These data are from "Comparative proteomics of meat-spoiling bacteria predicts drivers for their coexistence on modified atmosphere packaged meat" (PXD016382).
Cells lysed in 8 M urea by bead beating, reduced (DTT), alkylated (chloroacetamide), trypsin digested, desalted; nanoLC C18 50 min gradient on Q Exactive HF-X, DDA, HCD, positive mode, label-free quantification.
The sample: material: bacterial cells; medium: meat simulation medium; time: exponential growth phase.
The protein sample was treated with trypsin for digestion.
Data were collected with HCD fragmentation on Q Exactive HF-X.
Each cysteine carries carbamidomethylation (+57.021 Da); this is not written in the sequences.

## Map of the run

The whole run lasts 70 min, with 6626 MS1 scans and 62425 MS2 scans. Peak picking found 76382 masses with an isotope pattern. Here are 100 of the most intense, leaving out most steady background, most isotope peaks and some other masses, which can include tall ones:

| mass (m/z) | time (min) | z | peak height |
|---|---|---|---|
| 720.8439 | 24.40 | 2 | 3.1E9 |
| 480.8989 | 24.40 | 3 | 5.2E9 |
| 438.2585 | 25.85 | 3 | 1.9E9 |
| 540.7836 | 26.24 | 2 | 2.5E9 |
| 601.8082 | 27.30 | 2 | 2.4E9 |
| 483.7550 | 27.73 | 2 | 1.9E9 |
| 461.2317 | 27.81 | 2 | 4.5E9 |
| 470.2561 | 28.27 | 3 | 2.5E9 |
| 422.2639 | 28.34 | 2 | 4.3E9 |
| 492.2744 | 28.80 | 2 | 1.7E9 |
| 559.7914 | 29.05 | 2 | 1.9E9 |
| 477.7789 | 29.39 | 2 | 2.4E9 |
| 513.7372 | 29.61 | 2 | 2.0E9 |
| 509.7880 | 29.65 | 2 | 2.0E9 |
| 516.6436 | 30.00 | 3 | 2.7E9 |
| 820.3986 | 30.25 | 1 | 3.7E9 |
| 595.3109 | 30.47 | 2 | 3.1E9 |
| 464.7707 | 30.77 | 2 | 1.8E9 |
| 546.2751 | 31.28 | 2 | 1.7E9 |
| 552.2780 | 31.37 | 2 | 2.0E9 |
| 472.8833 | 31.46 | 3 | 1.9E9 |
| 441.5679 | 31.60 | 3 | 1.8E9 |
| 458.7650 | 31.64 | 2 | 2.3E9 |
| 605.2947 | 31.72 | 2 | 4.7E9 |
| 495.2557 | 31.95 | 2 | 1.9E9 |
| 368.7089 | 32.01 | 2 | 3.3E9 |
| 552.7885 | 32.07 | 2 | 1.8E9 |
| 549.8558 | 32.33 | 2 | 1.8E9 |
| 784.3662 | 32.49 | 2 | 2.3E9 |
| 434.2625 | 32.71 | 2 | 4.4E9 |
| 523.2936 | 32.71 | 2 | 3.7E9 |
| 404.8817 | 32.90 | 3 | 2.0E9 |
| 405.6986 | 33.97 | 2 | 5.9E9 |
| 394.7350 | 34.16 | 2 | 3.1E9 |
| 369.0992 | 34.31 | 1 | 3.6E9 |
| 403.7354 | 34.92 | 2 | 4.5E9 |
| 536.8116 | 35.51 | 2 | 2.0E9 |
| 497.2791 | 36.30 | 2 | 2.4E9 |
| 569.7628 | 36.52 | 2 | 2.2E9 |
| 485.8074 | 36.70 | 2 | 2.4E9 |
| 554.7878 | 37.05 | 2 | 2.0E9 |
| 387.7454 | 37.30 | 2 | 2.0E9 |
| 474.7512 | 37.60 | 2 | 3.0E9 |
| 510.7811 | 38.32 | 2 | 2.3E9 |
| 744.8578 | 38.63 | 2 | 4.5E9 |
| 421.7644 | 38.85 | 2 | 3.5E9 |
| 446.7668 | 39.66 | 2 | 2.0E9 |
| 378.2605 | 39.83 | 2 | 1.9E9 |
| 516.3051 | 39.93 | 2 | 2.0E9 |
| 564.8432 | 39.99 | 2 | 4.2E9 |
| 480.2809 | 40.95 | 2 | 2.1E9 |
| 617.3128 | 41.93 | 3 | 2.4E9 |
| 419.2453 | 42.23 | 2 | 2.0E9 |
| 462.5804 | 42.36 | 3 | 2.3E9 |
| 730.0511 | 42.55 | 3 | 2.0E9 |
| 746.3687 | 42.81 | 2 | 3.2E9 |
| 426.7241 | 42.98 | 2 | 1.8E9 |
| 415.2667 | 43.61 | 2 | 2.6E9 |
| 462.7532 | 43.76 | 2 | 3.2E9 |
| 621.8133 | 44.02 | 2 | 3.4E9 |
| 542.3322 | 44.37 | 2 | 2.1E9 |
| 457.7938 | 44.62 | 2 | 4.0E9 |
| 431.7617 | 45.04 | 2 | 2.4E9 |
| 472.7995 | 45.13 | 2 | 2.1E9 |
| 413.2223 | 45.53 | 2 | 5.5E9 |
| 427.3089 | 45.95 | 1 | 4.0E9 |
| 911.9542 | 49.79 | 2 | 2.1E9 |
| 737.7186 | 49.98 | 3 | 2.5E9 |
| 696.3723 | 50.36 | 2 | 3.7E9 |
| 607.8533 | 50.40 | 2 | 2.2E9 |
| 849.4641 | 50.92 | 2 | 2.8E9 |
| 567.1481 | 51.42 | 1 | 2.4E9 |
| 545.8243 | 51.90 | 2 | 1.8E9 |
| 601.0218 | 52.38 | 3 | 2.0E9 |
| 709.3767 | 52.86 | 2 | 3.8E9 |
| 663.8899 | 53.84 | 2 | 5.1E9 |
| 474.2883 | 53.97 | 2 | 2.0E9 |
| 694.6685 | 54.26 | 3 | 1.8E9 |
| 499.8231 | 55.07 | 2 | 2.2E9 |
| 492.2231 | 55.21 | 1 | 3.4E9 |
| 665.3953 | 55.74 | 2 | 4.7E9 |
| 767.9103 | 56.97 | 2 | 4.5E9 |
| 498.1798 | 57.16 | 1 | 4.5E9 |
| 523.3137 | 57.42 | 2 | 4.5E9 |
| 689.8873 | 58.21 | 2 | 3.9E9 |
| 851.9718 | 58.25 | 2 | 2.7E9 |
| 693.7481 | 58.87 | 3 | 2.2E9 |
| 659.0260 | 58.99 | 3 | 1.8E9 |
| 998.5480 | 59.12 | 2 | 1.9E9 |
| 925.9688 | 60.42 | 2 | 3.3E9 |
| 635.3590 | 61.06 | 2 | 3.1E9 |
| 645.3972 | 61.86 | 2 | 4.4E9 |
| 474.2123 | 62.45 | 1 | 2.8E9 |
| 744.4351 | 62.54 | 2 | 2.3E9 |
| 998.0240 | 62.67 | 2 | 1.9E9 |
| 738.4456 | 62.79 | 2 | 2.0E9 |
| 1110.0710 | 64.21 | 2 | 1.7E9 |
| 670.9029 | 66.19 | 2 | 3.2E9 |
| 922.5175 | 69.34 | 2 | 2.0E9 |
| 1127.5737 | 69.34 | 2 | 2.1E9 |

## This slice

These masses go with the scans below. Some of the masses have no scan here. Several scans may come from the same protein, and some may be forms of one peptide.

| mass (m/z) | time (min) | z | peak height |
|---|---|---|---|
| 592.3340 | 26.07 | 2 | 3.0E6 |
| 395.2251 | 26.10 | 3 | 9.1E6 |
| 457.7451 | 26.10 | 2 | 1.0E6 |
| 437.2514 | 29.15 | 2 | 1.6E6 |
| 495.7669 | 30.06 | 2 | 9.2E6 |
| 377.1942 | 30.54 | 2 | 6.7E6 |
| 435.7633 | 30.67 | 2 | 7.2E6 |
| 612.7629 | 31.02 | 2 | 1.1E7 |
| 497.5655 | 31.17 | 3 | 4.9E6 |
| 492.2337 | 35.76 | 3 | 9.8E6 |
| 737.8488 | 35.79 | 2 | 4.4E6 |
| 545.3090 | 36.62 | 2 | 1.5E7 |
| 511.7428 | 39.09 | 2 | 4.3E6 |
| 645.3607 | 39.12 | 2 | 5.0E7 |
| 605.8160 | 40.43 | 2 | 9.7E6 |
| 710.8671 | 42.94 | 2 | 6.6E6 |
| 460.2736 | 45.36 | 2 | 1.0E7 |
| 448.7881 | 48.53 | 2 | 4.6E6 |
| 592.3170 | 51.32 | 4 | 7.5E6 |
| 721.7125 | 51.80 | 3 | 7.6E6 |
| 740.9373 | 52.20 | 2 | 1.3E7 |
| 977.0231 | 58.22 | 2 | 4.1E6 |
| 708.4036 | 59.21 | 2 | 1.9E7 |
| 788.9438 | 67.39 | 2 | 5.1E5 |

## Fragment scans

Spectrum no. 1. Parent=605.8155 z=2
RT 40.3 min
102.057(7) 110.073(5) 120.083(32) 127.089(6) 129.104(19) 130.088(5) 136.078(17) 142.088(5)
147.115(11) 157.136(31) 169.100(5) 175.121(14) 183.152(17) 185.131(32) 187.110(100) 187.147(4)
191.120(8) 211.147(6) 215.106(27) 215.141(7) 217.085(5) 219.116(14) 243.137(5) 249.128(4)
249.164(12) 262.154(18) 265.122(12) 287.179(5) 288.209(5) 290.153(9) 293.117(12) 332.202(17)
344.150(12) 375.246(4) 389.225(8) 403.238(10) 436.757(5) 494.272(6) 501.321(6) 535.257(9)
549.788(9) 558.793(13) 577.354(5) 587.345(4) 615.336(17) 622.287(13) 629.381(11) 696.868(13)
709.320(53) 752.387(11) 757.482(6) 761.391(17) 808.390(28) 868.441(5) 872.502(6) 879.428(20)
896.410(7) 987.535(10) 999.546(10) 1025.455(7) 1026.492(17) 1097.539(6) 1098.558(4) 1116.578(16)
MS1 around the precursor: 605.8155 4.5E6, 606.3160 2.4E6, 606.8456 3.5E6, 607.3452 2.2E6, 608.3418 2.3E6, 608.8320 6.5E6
Candidate peptides:
  IAFAVSSGTDSR, probability 99%
Protein: DNA translocase FtsK (RAK27_06535, A0AAW9JNW0)
Labelled peaks: 120.083: immonium F; 157.136: a2; 175.121: y1; 185.131: b2; 262.154: y2; 290.153: int AFA; 332.202: b3; 375.246: a4; 389.225: int AFAV; 403.238: b4; 535.257: y5; 622.287: y6; 709.320: y7; 808.390: y8; 879.428: y9; 1026.492: y10; 1097.539: y11

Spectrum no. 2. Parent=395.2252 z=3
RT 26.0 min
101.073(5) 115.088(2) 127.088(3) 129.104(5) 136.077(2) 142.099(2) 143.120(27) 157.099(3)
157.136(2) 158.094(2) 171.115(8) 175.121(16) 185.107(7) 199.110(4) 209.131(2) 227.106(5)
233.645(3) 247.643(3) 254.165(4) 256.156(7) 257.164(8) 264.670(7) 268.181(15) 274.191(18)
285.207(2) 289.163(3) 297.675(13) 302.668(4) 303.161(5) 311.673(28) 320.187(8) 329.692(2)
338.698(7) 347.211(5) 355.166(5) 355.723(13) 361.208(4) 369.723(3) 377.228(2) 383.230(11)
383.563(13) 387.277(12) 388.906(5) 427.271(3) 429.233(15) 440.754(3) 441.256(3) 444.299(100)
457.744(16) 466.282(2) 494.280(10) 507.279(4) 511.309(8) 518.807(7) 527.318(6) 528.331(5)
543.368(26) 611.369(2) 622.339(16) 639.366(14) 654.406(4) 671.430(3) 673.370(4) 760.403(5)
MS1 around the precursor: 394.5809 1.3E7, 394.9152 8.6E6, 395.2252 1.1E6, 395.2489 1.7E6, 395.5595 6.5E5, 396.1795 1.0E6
Candidate peptides:
  GIVGPSEGSKPR, probability 99%
Protein: DNA translocase FtsK (RAK27_06535, A0AAW9JNW0)
Labelled peaks: 143.120: a2; 158.094: y1-NH3; 171.115: b2; 175.121: y1; 254.165: y2-H2O; 429.233: y8(2+); 457.744: y9(2+); 507.279: y10(2+); 673.370: y6; 760.403: y7
Probably co-isolated: KRPEQVGIVR (3+, m/z 394.58): 274.191: y2; 285.207: b2; 387.277: y3; 444.299: y4; 511.309: b4; 543.368: y5; 639.366: b5; 671.430: y6

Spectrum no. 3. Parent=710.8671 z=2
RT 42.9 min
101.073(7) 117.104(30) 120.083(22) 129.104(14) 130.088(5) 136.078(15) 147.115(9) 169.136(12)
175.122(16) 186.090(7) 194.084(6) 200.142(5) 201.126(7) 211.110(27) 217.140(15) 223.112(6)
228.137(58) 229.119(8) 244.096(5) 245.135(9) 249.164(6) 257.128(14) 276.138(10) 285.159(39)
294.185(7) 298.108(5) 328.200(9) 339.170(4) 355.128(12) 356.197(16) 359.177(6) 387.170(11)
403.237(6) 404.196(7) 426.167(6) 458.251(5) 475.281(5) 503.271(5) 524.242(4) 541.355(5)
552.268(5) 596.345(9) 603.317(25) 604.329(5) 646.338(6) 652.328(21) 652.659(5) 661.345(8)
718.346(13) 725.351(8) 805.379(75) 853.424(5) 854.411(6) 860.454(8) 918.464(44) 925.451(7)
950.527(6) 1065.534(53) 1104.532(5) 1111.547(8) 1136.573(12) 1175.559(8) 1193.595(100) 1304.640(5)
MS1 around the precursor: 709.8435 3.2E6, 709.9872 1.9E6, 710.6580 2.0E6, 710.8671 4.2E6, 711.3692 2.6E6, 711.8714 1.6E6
Candidate peptides:
  VQGAFISDAEVER, probability 99%
Protein: DNA translocase FtsK (RAK27_06535, A0AAW9JNW0)
Labelled peaks: 101.073: immonium Q; 120.083: immonium F; 175.122: y1; 186.090: int QG; 200.142: a2; 201.126: int IS; 211.110: b2-NH3; 228.137: b2; 229.119: int EV; 257.128: int QGA; 276.138: int GAF; 285.159: b3; 328.200: a4; 339.170: b4-NH3; 356.197: b4; 403.237: y3; 404.196: int QGAF; 503.271: b5; 603.317: y5; 652.328: y12-H2O(2+); 718.346: y6; 805.379: y7; 918.464: y8; 1065.534: y9; 1136.573: y10; 1193.595: y11; 1304.640: y12-NH3

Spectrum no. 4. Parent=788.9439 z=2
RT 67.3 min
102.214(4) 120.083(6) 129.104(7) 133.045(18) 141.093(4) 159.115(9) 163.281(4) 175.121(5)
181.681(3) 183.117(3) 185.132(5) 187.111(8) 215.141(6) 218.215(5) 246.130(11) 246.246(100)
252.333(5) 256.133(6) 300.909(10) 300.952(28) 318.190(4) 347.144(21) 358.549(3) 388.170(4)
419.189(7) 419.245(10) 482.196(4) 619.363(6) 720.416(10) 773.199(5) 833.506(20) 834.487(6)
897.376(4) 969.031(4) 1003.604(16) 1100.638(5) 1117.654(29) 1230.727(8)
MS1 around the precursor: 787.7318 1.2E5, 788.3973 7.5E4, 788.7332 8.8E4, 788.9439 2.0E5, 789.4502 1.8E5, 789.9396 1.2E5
Candidate peptides:
  SVCINGIITSILMR, probability 99%
Protein: DNA translocase FtsK (RAK27_06535, A0AAW9JNW0)
Labelled peaks: 133.045: immonium C(cam); 159.115: a2; 175.121: y1; 187.111: b2; 347.144: b3; 388.170: int CIN; 419.245: y3; 619.363: y5; 720.416: y6; 833.506: y7; 1003.604: y9; 1100.638: y10-NH3; 1117.654: y10; 1230.727: y11

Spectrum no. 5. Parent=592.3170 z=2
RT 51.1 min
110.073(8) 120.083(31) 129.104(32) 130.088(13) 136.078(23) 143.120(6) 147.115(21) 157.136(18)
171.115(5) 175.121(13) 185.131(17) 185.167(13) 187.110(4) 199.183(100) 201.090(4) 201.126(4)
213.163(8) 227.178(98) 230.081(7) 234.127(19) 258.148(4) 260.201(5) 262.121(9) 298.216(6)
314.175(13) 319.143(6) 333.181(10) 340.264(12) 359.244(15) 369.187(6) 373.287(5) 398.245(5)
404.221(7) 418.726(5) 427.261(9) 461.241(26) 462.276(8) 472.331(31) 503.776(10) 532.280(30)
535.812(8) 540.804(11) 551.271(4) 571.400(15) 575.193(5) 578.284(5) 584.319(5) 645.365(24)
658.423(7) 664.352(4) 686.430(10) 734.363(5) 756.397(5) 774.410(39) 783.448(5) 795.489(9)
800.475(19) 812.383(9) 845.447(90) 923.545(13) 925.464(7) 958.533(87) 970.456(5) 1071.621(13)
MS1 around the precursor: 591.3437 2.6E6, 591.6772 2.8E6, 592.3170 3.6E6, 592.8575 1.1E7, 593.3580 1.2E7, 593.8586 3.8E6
Candidate peptides: no reliable match

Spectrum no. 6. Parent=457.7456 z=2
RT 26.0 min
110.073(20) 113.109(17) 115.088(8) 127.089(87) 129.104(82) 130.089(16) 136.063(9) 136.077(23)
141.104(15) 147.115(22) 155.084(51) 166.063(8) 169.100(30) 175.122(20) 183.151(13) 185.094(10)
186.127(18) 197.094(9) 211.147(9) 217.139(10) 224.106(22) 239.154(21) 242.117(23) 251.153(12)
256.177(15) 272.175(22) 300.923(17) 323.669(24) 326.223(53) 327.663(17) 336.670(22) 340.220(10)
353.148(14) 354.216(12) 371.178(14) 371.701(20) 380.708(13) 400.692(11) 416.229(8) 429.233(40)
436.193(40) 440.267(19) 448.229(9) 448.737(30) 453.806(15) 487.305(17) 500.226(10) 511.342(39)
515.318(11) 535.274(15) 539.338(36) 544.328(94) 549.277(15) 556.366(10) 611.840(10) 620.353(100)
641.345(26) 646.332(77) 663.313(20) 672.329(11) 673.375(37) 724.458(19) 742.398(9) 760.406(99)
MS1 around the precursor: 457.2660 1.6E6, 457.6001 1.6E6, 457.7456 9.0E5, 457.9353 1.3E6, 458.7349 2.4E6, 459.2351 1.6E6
Compared with scan 2, the neutral mass is about 269.18 Da lighter. The two peak together, so the shorter may have broken off the longer in the ion source. Recurring here: scan 2's y1, y6, y7 and y8(2+).
Candidate peptides:
  GPSEGSKPR, probability 99%
Protein: DNA translocase FtsK (RAK27_06535, A0AAW9JNW0)
Labelled peaks: 127.089: a2; 155.084: b2; 175.122: y1; 224.106: b3-H2O; 242.117: b3; 272.175: y2; 353.148: b4-H2O; 371.701: y7-H2O(2+); 380.708: y7(2+); 429.233: y8(2+); 448.737: precursor-H2O(2+); 487.305: y4; 544.328: y5; 673.375: y6; 742.398: y7-H2O; 760.406: y7

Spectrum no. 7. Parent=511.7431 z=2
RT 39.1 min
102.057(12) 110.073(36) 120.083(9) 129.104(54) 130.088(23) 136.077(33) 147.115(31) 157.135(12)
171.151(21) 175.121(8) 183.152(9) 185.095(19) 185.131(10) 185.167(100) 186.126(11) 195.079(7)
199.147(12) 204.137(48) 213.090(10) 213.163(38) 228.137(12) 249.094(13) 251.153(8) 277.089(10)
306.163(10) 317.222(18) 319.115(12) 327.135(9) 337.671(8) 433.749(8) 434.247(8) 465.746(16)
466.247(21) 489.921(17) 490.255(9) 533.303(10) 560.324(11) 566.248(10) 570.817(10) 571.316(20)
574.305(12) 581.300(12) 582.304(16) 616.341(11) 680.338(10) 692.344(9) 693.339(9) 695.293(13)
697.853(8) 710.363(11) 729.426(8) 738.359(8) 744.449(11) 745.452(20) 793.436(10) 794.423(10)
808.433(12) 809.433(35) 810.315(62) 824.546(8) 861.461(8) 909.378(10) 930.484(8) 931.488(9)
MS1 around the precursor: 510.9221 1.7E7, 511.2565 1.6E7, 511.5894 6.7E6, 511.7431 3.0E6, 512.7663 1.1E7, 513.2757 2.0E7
Candidate peptides:
  LVDEMEMR, probability 99%
Protein: DNA translocase FtsK (RAK27_06535, A0AAW9JNW0)
Labelled peaks: 102.057: immonium E; 175.121: y1; 185.167: a2; 213.163: b2; 306.163: y2; 566.248: y4; 695.293: y5; 810.315: y6; 909.378: y7

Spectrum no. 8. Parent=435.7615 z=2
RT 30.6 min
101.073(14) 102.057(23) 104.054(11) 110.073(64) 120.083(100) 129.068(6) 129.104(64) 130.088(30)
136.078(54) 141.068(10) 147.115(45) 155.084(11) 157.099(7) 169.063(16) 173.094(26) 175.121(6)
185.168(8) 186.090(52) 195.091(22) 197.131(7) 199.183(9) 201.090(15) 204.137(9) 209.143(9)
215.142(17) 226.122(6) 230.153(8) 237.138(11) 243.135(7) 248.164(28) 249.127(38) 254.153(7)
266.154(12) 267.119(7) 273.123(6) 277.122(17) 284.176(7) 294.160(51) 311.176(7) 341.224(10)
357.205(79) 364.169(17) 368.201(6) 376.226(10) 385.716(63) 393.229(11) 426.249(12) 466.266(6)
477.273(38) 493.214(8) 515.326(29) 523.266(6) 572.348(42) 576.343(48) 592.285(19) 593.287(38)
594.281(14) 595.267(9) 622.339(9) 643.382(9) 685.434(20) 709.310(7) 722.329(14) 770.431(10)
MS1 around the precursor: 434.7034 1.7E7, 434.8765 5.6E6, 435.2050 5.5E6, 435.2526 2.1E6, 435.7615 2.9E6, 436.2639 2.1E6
Candidate peptides:
  ANLGPAVTK, probability 99%
Protein: DNA translocase FtsK (RAK27_06535, A0AAW9JNW0)
Labelled peaks: 129.104: y1-H2O; 130.088: y1-NH3; 147.115: y1; 169.063: b2-NH3; 186.090: b2; 230.153: y2-H2O; 248.164: y2; 515.326: y5; 572.348: y6; 685.434: y7

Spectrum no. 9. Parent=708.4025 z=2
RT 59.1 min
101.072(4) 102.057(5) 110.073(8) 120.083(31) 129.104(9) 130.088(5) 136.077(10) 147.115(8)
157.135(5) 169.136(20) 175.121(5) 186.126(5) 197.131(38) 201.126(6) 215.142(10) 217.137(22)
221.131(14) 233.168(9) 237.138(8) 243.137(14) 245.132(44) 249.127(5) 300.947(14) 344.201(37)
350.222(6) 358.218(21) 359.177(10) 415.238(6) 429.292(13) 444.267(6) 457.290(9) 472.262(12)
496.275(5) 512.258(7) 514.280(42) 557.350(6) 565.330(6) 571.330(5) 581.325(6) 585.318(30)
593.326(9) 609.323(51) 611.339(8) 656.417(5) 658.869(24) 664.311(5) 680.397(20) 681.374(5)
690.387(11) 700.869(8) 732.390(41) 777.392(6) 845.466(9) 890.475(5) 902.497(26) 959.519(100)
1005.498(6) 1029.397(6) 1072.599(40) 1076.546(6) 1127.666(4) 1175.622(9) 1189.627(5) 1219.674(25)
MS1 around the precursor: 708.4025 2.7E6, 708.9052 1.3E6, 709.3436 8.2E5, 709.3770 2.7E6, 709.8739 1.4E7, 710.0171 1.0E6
Candidate peptides:
  VPFIGGLFAPGQGR, probability 99%
Protein: Metallophosphoesterase (RAK27_08345, A0AAW9JPU3)
Labelled peaks: 101.072: immonium Q; 120.083: immonium F; 169.136: a2; 175.121: y1; 197.131: b2; 217.137: int PF-CO; 245.132: int PF; 344.201: b3; 358.218: int PFI; 415.238: int PFIG; 429.292: a4; 457.290: b4; 472.262: int PFIGG; 514.280: y5; 571.330: b6; 585.318: y6; 658.869: y13(2+); 732.390: y7; 845.466: y8; 902.497: y9; 959.519: y10; 1072.599: y11; 1219.674: y12

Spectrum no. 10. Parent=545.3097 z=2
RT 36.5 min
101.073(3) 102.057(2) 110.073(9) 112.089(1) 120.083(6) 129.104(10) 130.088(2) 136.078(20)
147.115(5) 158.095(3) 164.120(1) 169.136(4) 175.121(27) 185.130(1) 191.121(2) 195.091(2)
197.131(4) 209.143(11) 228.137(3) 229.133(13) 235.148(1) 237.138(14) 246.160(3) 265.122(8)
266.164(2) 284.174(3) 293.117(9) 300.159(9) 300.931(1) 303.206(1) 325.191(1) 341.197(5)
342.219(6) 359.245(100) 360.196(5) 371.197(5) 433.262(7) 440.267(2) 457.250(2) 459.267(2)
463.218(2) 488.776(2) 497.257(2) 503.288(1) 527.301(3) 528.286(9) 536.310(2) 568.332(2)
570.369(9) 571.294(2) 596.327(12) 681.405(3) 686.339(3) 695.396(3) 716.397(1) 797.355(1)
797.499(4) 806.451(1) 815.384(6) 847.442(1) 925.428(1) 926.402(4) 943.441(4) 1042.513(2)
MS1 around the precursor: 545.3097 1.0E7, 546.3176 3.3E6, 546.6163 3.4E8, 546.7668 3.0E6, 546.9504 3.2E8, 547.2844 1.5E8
Candidate peptides:
  YEVQPAVGVK, probability 60%
  something unlisted, probability 40%
Protein: DNA translocase FtsK (RAK27_06535, A0AAW9JNW0), if the peptide is right
Labelled peaks: 101.073: immonium Q; 102.057: immonium E; 129.104: y1-H2O; 130.088: y1-NH3; 136.078: immonium Y; 147.115: y1; 265.122: a2; 293.117: b2; 303.206: y3; 570.369: y6; 681.405: y7-NH3; 797.499: y8

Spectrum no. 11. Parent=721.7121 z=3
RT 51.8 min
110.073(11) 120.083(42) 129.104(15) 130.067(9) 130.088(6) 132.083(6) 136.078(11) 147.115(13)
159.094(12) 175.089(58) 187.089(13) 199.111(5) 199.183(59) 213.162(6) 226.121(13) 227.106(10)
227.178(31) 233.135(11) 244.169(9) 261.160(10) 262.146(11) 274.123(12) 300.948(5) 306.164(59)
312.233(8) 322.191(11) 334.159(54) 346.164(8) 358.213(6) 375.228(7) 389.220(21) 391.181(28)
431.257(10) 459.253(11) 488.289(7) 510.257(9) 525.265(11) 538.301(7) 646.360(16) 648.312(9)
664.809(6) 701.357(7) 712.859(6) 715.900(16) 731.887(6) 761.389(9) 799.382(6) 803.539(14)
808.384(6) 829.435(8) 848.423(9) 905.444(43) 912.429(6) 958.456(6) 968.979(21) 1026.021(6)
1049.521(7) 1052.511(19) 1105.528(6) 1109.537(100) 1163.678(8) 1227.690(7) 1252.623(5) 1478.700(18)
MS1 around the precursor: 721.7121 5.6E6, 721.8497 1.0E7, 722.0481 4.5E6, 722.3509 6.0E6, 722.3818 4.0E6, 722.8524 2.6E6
Candidate peptides:
  LLLAHHPEFFEQYYLDK, probability 99%
Protein: Metallophosphoesterase (RAK27_08345, A0AAW9JPU3)
Labelled peaks: 110.073: immonium H; 120.083: immonium F; 129.104: y1-H2O; 130.088: y1-NH3; 136.078: immonium Y; 147.115: y1; 199.183: a2; 227.178: b2; 262.146: y2; 322.191: int LAH; 346.164: int AHH; 375.228: y3; 459.253: int LAHH; 538.301: y4; 701.357: y5; 731.887: b12(2+); 799.382: y12-H2O(2+); 808.384: y12(2+); 912.429: y14(2+); 958.456: y7; 968.979: y15(2+); 1105.528: y8; 1478.700: y11
Probably co-isolated: FWGFGSDGTVGANK (2+, m/z 721.85): 261.160: y2; 334.159: b2; 389.220: y4; 391.181: b3; 488.289: y5; 646.360: y7; 761.389: y8; 848.423: y9; 905.444: y10; 1052.511: y11; 1109.537: y12

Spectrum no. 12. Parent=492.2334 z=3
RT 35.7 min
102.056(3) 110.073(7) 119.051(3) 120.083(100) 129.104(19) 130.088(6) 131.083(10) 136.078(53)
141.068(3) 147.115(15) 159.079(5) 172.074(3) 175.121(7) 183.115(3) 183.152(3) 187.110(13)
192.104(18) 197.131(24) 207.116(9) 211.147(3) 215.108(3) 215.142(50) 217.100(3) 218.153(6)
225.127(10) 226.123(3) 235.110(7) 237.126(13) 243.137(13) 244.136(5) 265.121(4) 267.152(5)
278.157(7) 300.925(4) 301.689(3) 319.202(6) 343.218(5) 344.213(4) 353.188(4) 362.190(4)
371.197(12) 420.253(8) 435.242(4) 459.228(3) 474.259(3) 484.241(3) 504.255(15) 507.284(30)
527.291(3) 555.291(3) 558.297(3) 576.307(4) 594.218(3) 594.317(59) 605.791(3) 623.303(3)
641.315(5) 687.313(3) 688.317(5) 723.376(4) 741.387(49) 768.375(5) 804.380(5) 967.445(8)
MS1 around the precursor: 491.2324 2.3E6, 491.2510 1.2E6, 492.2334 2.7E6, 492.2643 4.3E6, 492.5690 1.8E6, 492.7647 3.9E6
Candidate peptides:
  YTSGVYYHPEMK, probability 99%
Protein: Metallophosphoesterase (RAK27_08345, A0AAW9JPU3)
Labelled peaks: 102.056: immonium E; 110.073: immonium H; 129.104: y1-H2O; 130.088: y1-NH3; 136.078: immonium Y; 147.115: y1; 237.126: a2; 265.121: b2; 278.157: y2; 504.255: y4; 605.791: y10(2+); 623.303: y5-H2O; 641.315: y5; 804.380: y6; 967.445: y7

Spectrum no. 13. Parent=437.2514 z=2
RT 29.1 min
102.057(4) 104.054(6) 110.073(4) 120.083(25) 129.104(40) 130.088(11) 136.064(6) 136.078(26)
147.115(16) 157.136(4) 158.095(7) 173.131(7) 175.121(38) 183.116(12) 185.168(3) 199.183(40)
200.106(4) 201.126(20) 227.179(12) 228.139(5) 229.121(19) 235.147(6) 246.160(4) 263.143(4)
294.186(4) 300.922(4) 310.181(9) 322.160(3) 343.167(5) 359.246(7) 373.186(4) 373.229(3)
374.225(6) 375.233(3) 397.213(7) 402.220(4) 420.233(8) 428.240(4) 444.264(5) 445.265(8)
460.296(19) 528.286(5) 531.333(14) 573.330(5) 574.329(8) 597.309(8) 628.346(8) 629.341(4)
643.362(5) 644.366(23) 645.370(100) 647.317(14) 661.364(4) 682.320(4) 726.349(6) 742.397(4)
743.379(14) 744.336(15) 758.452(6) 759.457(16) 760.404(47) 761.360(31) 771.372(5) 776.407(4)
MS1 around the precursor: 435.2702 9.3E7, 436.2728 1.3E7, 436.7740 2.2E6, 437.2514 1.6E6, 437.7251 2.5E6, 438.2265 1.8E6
Candidate peptides:
  IDNATLAR, probability 99%
Protein: Uncharacterized protein (RAK27_16240, A0AAW9JX43)
Labelled peaks: 158.095: y1-NH3; 175.121: y1; 201.126: a2; 229.121: b2; 246.160: y2; 343.167: b3; 359.246: y3; 428.240: precursor-H2O(2+); 460.296: y4; 531.333: y5; 628.346: y6-NH3; 645.370: y6; 742.397: y7-H2O; 743.379: y7-NH3; 760.404: y7

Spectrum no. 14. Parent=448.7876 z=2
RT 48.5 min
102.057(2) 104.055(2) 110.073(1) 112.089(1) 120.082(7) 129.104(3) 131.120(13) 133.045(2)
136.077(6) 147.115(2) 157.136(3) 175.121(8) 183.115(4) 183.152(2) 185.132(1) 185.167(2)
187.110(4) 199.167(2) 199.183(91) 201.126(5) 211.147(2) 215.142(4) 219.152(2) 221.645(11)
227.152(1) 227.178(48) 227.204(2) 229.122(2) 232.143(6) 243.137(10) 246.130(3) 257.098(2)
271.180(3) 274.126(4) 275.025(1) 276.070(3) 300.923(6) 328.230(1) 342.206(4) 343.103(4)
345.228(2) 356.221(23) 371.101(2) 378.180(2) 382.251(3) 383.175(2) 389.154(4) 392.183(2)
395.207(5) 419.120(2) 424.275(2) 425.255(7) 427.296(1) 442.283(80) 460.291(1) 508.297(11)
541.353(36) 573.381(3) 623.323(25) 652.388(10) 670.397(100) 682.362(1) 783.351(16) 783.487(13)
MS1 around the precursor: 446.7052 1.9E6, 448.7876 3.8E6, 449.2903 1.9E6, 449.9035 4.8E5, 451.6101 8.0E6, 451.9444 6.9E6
Candidate peptides:
  LLEVPLGR, probability 99%
Protein: DNA translocase FtsK (RAK27_06535, A0AAW9JNW0)
Labelled peaks: 102.057: immonium E; 112.089: immonium R-NH3; 175.121: y1; 183.152: int PL-CO; 199.183: a2; 201.126: int EV-CO; 211.147: int PL; 215.142: int LE-CO; 221.645: y4(2+); 227.178: b2; 229.122: int EV; 232.143: y2; 243.137: int LE; 271.180: y5(2+); 328.230: a3; 342.206: int LEV; 345.228: y3; 356.221: b3; 424.275: y4-H2O; 425.255: y4-NH3; 442.283: y4; 541.353: y5; 652.388: y6-H2O; 670.397: y6; 783.487: y7

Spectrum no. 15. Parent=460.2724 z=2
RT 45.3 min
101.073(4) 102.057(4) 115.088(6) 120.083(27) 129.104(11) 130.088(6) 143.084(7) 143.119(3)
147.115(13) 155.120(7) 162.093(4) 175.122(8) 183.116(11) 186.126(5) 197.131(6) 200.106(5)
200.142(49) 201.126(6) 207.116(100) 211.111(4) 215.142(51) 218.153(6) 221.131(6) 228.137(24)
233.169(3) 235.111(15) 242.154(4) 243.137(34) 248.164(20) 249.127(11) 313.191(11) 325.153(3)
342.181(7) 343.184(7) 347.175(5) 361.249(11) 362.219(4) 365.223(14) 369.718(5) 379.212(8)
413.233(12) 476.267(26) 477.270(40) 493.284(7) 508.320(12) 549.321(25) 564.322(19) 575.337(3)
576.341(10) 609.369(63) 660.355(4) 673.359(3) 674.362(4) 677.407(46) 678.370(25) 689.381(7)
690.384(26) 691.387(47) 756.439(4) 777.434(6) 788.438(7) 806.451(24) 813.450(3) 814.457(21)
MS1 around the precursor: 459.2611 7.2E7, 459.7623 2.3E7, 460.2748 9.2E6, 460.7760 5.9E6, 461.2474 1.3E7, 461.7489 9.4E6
Candidate peptides:
  IELAQFAK, probability 99%
Protein: Metallophosphoesterase (RAK27_08345, A0AAW9JPU3)
Labelled peaks: 101.073: immonium Q; 102.057: immonium E; 120.083: immonium F; 129.104: y1-H2O; 130.088: y1-NH3; 147.115: y1; 200.142: y2-H2O; 201.126: y2-NH3; 215.142: a2; 218.153: y2; 243.137: b2; 313.191: int LAQ; 347.175: int AQF; 365.223: y3; 493.284: y4; 564.322: y5; 677.407: y6; 788.438: y7-H2O; 806.451: y7

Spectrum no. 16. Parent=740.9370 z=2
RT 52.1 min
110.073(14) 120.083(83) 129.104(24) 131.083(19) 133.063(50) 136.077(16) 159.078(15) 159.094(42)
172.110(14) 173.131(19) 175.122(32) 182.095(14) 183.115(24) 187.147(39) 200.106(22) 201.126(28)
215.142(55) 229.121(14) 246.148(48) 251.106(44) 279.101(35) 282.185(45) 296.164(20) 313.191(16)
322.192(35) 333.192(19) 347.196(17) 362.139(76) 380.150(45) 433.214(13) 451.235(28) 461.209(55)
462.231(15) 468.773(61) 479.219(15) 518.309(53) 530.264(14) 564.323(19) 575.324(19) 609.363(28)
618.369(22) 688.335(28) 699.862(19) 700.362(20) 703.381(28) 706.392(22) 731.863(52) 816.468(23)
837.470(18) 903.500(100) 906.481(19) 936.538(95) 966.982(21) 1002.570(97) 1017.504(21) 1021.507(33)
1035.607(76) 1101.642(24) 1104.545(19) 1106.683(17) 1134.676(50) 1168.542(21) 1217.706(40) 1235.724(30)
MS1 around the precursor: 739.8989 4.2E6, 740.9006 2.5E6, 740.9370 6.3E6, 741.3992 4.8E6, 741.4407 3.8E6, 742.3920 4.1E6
Candidate peptides:
  INNRPELVVVTLN, probability 99%
Protein: Metallophosphoesterase (RAK27_08345, A0AAW9JPU3)
Labelled peaks: 133.063: y1; 229.121: y2-NH3; 246.148: y2; 347.196: y3; 468.773: b8(2+); 518.309: b9(2+); 609.363: b11-H2O(2+); 618.369: b11(2+); 837.470: b7; 936.538: b8; 1035.607: b9; 1106.683: a10; 1134.676: b10; 1217.706: b11-H2O; 1235.724: b11

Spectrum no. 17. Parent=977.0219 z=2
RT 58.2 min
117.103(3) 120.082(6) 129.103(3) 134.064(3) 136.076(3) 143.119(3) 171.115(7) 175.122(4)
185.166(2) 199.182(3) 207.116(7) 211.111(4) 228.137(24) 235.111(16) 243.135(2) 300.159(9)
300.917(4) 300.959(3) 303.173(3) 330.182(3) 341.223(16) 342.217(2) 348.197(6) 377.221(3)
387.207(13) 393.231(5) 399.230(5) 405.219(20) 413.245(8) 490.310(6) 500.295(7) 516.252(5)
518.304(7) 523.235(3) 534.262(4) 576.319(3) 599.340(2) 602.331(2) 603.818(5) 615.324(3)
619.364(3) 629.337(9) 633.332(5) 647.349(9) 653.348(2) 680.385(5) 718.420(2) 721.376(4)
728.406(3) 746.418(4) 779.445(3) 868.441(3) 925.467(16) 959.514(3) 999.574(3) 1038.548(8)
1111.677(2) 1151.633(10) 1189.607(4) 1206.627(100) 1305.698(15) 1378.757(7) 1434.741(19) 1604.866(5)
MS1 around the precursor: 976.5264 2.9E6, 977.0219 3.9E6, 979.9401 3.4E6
Candidate peptides:
  SFIGIEVPNSEVSTVAFR with an M+1 precursor, probability 99%
Protein: DNA translocase FtsK (RAK27_06535, A0AAW9JNW0)
Labelled peaks: 120.082: immonium F; 143.119: int IG-CO; 171.115: int IG; 175.122: y1; 207.116: a2; 235.111: b2; 243.135: int IE; 300.159: int GIE; 330.182: b3-H2O; 348.197: b3; 377.221: a4; 387.207: b4-H2O; 393.231: y3; 399.230: int GIEV; 405.219: b4; 413.245: int IGIE; 490.310: a5; 500.295: b5-H2O; 518.304: b5; 576.319: y5-NH3; 603.818: y11(2+); 629.337: b6-H2O; 647.349: b6; 653.348: y12(2+); 680.385: y6; 718.420: a7; 728.406: b7-H2O; 746.418: b7; 779.445: y7; 1189.607: y11-NH3; 1206.627: y11; 1305.698: y12; 1434.741: y13

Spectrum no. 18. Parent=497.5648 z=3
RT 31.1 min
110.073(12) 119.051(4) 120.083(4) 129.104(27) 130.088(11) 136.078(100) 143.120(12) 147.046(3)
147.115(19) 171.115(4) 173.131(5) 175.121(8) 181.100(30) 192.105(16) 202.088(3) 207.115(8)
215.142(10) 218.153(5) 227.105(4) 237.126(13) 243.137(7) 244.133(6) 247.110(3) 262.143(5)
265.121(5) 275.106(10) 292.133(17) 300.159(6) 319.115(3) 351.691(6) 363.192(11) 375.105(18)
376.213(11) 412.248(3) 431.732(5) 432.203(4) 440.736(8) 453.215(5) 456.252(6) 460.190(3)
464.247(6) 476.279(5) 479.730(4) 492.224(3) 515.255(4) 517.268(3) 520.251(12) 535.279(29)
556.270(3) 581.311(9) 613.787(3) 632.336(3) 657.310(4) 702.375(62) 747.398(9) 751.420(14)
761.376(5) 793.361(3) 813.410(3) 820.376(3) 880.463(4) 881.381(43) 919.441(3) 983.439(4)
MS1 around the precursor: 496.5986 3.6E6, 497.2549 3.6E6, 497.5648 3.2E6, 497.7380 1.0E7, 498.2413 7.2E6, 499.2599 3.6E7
Relative to scan 12, the neutral mass is about 15.99 Da heavier. Recurring here: scan 12's b2 and y1. Moved by the same mass, divided by the ion's charge: that scan's y4 to 520.251, y5 to 657.310, y6 to 820.376, y7 to 983.439, y10(2+) to 613.787.
Candidate peptides:
  YTSGVYYHPEM[Oxidation]K, probability 99%
Protein: Metallophosphoesterase (RAK27_08345, A0AAW9JPU3)
Labelled peaks: 110.073: immonium H; 129.104: y1-H2O; 130.088: y1-NH3; 136.078: immonium Y; 147.115: y1; 237.126: a2; 244.133: int SGV; 247.110: b2-H2O; 265.121: b2; 456.252: y4-CH4SO; 492.224: y7(2+); 520.251: y4; 613.787: y10(2+); 657.310: y5; 820.376: y6; 919.441: y7-CH4SO; 983.439: y7
Probably co-isolated: LEGIKYDR (2+, m/z 497.28): 175.121: y1; 243.137: b2; 300.159: b3; 453.215: y3; 581.311: y4; 751.420: y6; 880.463: y7

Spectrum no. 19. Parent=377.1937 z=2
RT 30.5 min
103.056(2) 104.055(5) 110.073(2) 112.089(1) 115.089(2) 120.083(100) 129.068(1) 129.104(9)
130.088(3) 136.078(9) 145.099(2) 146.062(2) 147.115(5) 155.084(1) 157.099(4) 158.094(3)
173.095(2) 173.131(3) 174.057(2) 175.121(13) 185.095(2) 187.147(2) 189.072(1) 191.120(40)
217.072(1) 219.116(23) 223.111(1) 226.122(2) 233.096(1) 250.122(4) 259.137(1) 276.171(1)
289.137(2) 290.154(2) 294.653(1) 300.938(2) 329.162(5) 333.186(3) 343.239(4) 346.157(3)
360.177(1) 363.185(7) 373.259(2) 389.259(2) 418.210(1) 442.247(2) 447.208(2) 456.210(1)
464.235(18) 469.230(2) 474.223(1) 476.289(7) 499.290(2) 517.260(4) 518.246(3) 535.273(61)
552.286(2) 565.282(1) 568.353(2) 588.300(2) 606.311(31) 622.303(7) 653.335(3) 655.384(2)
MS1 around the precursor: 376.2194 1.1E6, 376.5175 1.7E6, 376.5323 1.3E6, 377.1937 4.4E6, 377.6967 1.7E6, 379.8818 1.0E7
Candidate peptides:
  FAATGMR, probability 99%
Protein: DNA translocase FtsK (RAK27_06535, A0AAW9JNW0)
Labelled peaks: 104.055: immonium M; 112.089: immonium R-NH3; 120.083: immonium F; 145.099: int AT-CO; 155.084: int AT-H2O; 158.094: y1-NH3; 173.095: int AT; 175.121: y1; 189.072: int GM; 191.120: a2; 219.116: b2; 259.137: y5-H2O(2+); 289.137: y2-NH3; 290.154: b3; 294.653: y6-H2O(2+); 346.157: y3-NH3; 363.185: y3; 447.208: y4-NH3; 464.235: y4; 517.260: y5-H2O; 518.246: y5-NH3; 535.273: y5; 588.300: y6-H2O; 606.311: y6

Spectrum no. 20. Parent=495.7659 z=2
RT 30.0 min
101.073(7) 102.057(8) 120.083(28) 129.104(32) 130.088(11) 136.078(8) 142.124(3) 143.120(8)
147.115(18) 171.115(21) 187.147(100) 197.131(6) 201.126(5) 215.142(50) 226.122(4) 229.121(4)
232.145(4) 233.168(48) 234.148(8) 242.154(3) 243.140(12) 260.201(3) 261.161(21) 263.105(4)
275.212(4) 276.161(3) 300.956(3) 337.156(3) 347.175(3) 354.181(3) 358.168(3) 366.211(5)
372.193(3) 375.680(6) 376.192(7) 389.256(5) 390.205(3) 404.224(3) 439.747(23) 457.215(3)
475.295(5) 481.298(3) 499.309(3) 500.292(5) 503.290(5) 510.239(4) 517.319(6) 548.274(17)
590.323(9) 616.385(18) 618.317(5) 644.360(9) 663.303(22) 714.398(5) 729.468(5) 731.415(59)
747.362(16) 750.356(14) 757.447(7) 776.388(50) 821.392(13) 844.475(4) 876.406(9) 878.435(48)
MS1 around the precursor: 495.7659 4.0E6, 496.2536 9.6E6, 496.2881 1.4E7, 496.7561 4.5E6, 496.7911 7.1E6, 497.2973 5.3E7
Candidate peptides:
  TIIDGSGAEK, probability 99%
Protein: DNA translocase FtsK (RAK27_06535, A0AAW9JNW0)
Labelled peaks: 102.057: immonium E; 129.104: y1-H2O; 130.088: y1-NH3; 147.115: y1; 187.147: a2; 197.131: b2-H2O; 215.142: b2; 276.161: y2; 404.224: y4; 548.274: y6; 663.303: y7; 776.388: y8

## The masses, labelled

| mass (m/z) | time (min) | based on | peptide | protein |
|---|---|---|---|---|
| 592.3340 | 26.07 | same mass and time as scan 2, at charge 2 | GIVGPSEGSKPR | DNA translocase FtsK (A0AAW9JNW0) |
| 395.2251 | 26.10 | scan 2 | GIVGPSEGSKPR | DNA translocase FtsK (A0AAW9JNW0) |
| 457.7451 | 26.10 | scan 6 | GPSEGSKPR | DNA translocase FtsK (A0AAW9JNW0) |
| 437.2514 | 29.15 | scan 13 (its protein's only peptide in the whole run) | IDNATLAR | Uncharacterized protein (A0AAW9JX43) (rests on one peptide) |
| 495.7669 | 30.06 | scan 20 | TIIDGSGAEK | DNA translocase FtsK (A0AAW9JNW0) |
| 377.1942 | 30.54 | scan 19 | FAATGMR | DNA translocase FtsK (A0AAW9JNW0) |
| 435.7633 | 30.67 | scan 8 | ANLGPAVTK | DNA translocase FtsK (A0AAW9JNW0) |
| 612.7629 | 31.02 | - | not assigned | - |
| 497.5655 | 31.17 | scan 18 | YTSGVYYHPEM[Oxidation]K | Metallophosphoesterase (A0AAW9JPU3) |
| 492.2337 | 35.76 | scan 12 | YTSGVYYHPEMK | Metallophosphoesterase (A0AAW9JPU3) |
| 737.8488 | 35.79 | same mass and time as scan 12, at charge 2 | YTSGVYYHPEMK | Metallophosphoesterase (A0AAW9JPU3) |
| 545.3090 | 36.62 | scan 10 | YEVQPAVGVK (uncertain) | DNA translocase FtsK (A0AAW9JNW0), if the peptide is right |
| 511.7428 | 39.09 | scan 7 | LVDEMEMR | DNA translocase FtsK (A0AAW9JNW0) |
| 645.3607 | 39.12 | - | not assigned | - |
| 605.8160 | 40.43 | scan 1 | IAFAVSSGTDSR | DNA translocase FtsK (A0AAW9JNW0) |
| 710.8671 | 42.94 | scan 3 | VQGAFISDAEVER | DNA translocase FtsK (A0AAW9JNW0) |
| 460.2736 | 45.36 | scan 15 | IELAQFAK | Metallophosphoesterase (A0AAW9JPU3) |
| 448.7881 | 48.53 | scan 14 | LLEVPLGR | DNA translocase FtsK (A0AAW9JNW0) |
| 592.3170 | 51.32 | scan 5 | not assigned | - |
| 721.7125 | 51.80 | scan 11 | LLLAHHPEFFEQYYLDK | Metallophosphoesterase (A0AAW9JPU3) |
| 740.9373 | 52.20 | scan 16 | INNRPELVVVTLN | Metallophosphoesterase (A0AAW9JPU3) |
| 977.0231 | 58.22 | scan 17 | SFIGIEVPNSEVSTVAFR with an M+1 precursor | DNA translocase FtsK (A0AAW9JNW0) |
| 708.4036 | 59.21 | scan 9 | VPFIGGLFAPGQGR | Metallophosphoesterase (A0AAW9JPU3) |
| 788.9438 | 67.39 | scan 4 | SVCINGIITSILMR | DNA translocase FtsK (A0AAW9JNW0) |

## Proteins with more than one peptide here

- Scans 1, 2, 3, 4, 6, 7, 8, 14, 17, 19 and 20: 11 peptides of DNA translocase FtsK (RAK27_06535, A0AAW9JNW0). These scans cover residues 348-356, 396-413, 426-433, 461-474, 530-536, 622-643, 663-675 and 742-761 of its 779 residues. Scan 10 may belong here too.
- Scans 9, 11, 12, 15, 16 and 18: 5 peptides of Metallophosphoesterase (RAK27_08345, A0AAW9JPU3). These scans cover residues 94-101, 186-202, 221-234, 238-249 and 268-280 of its 280 residues.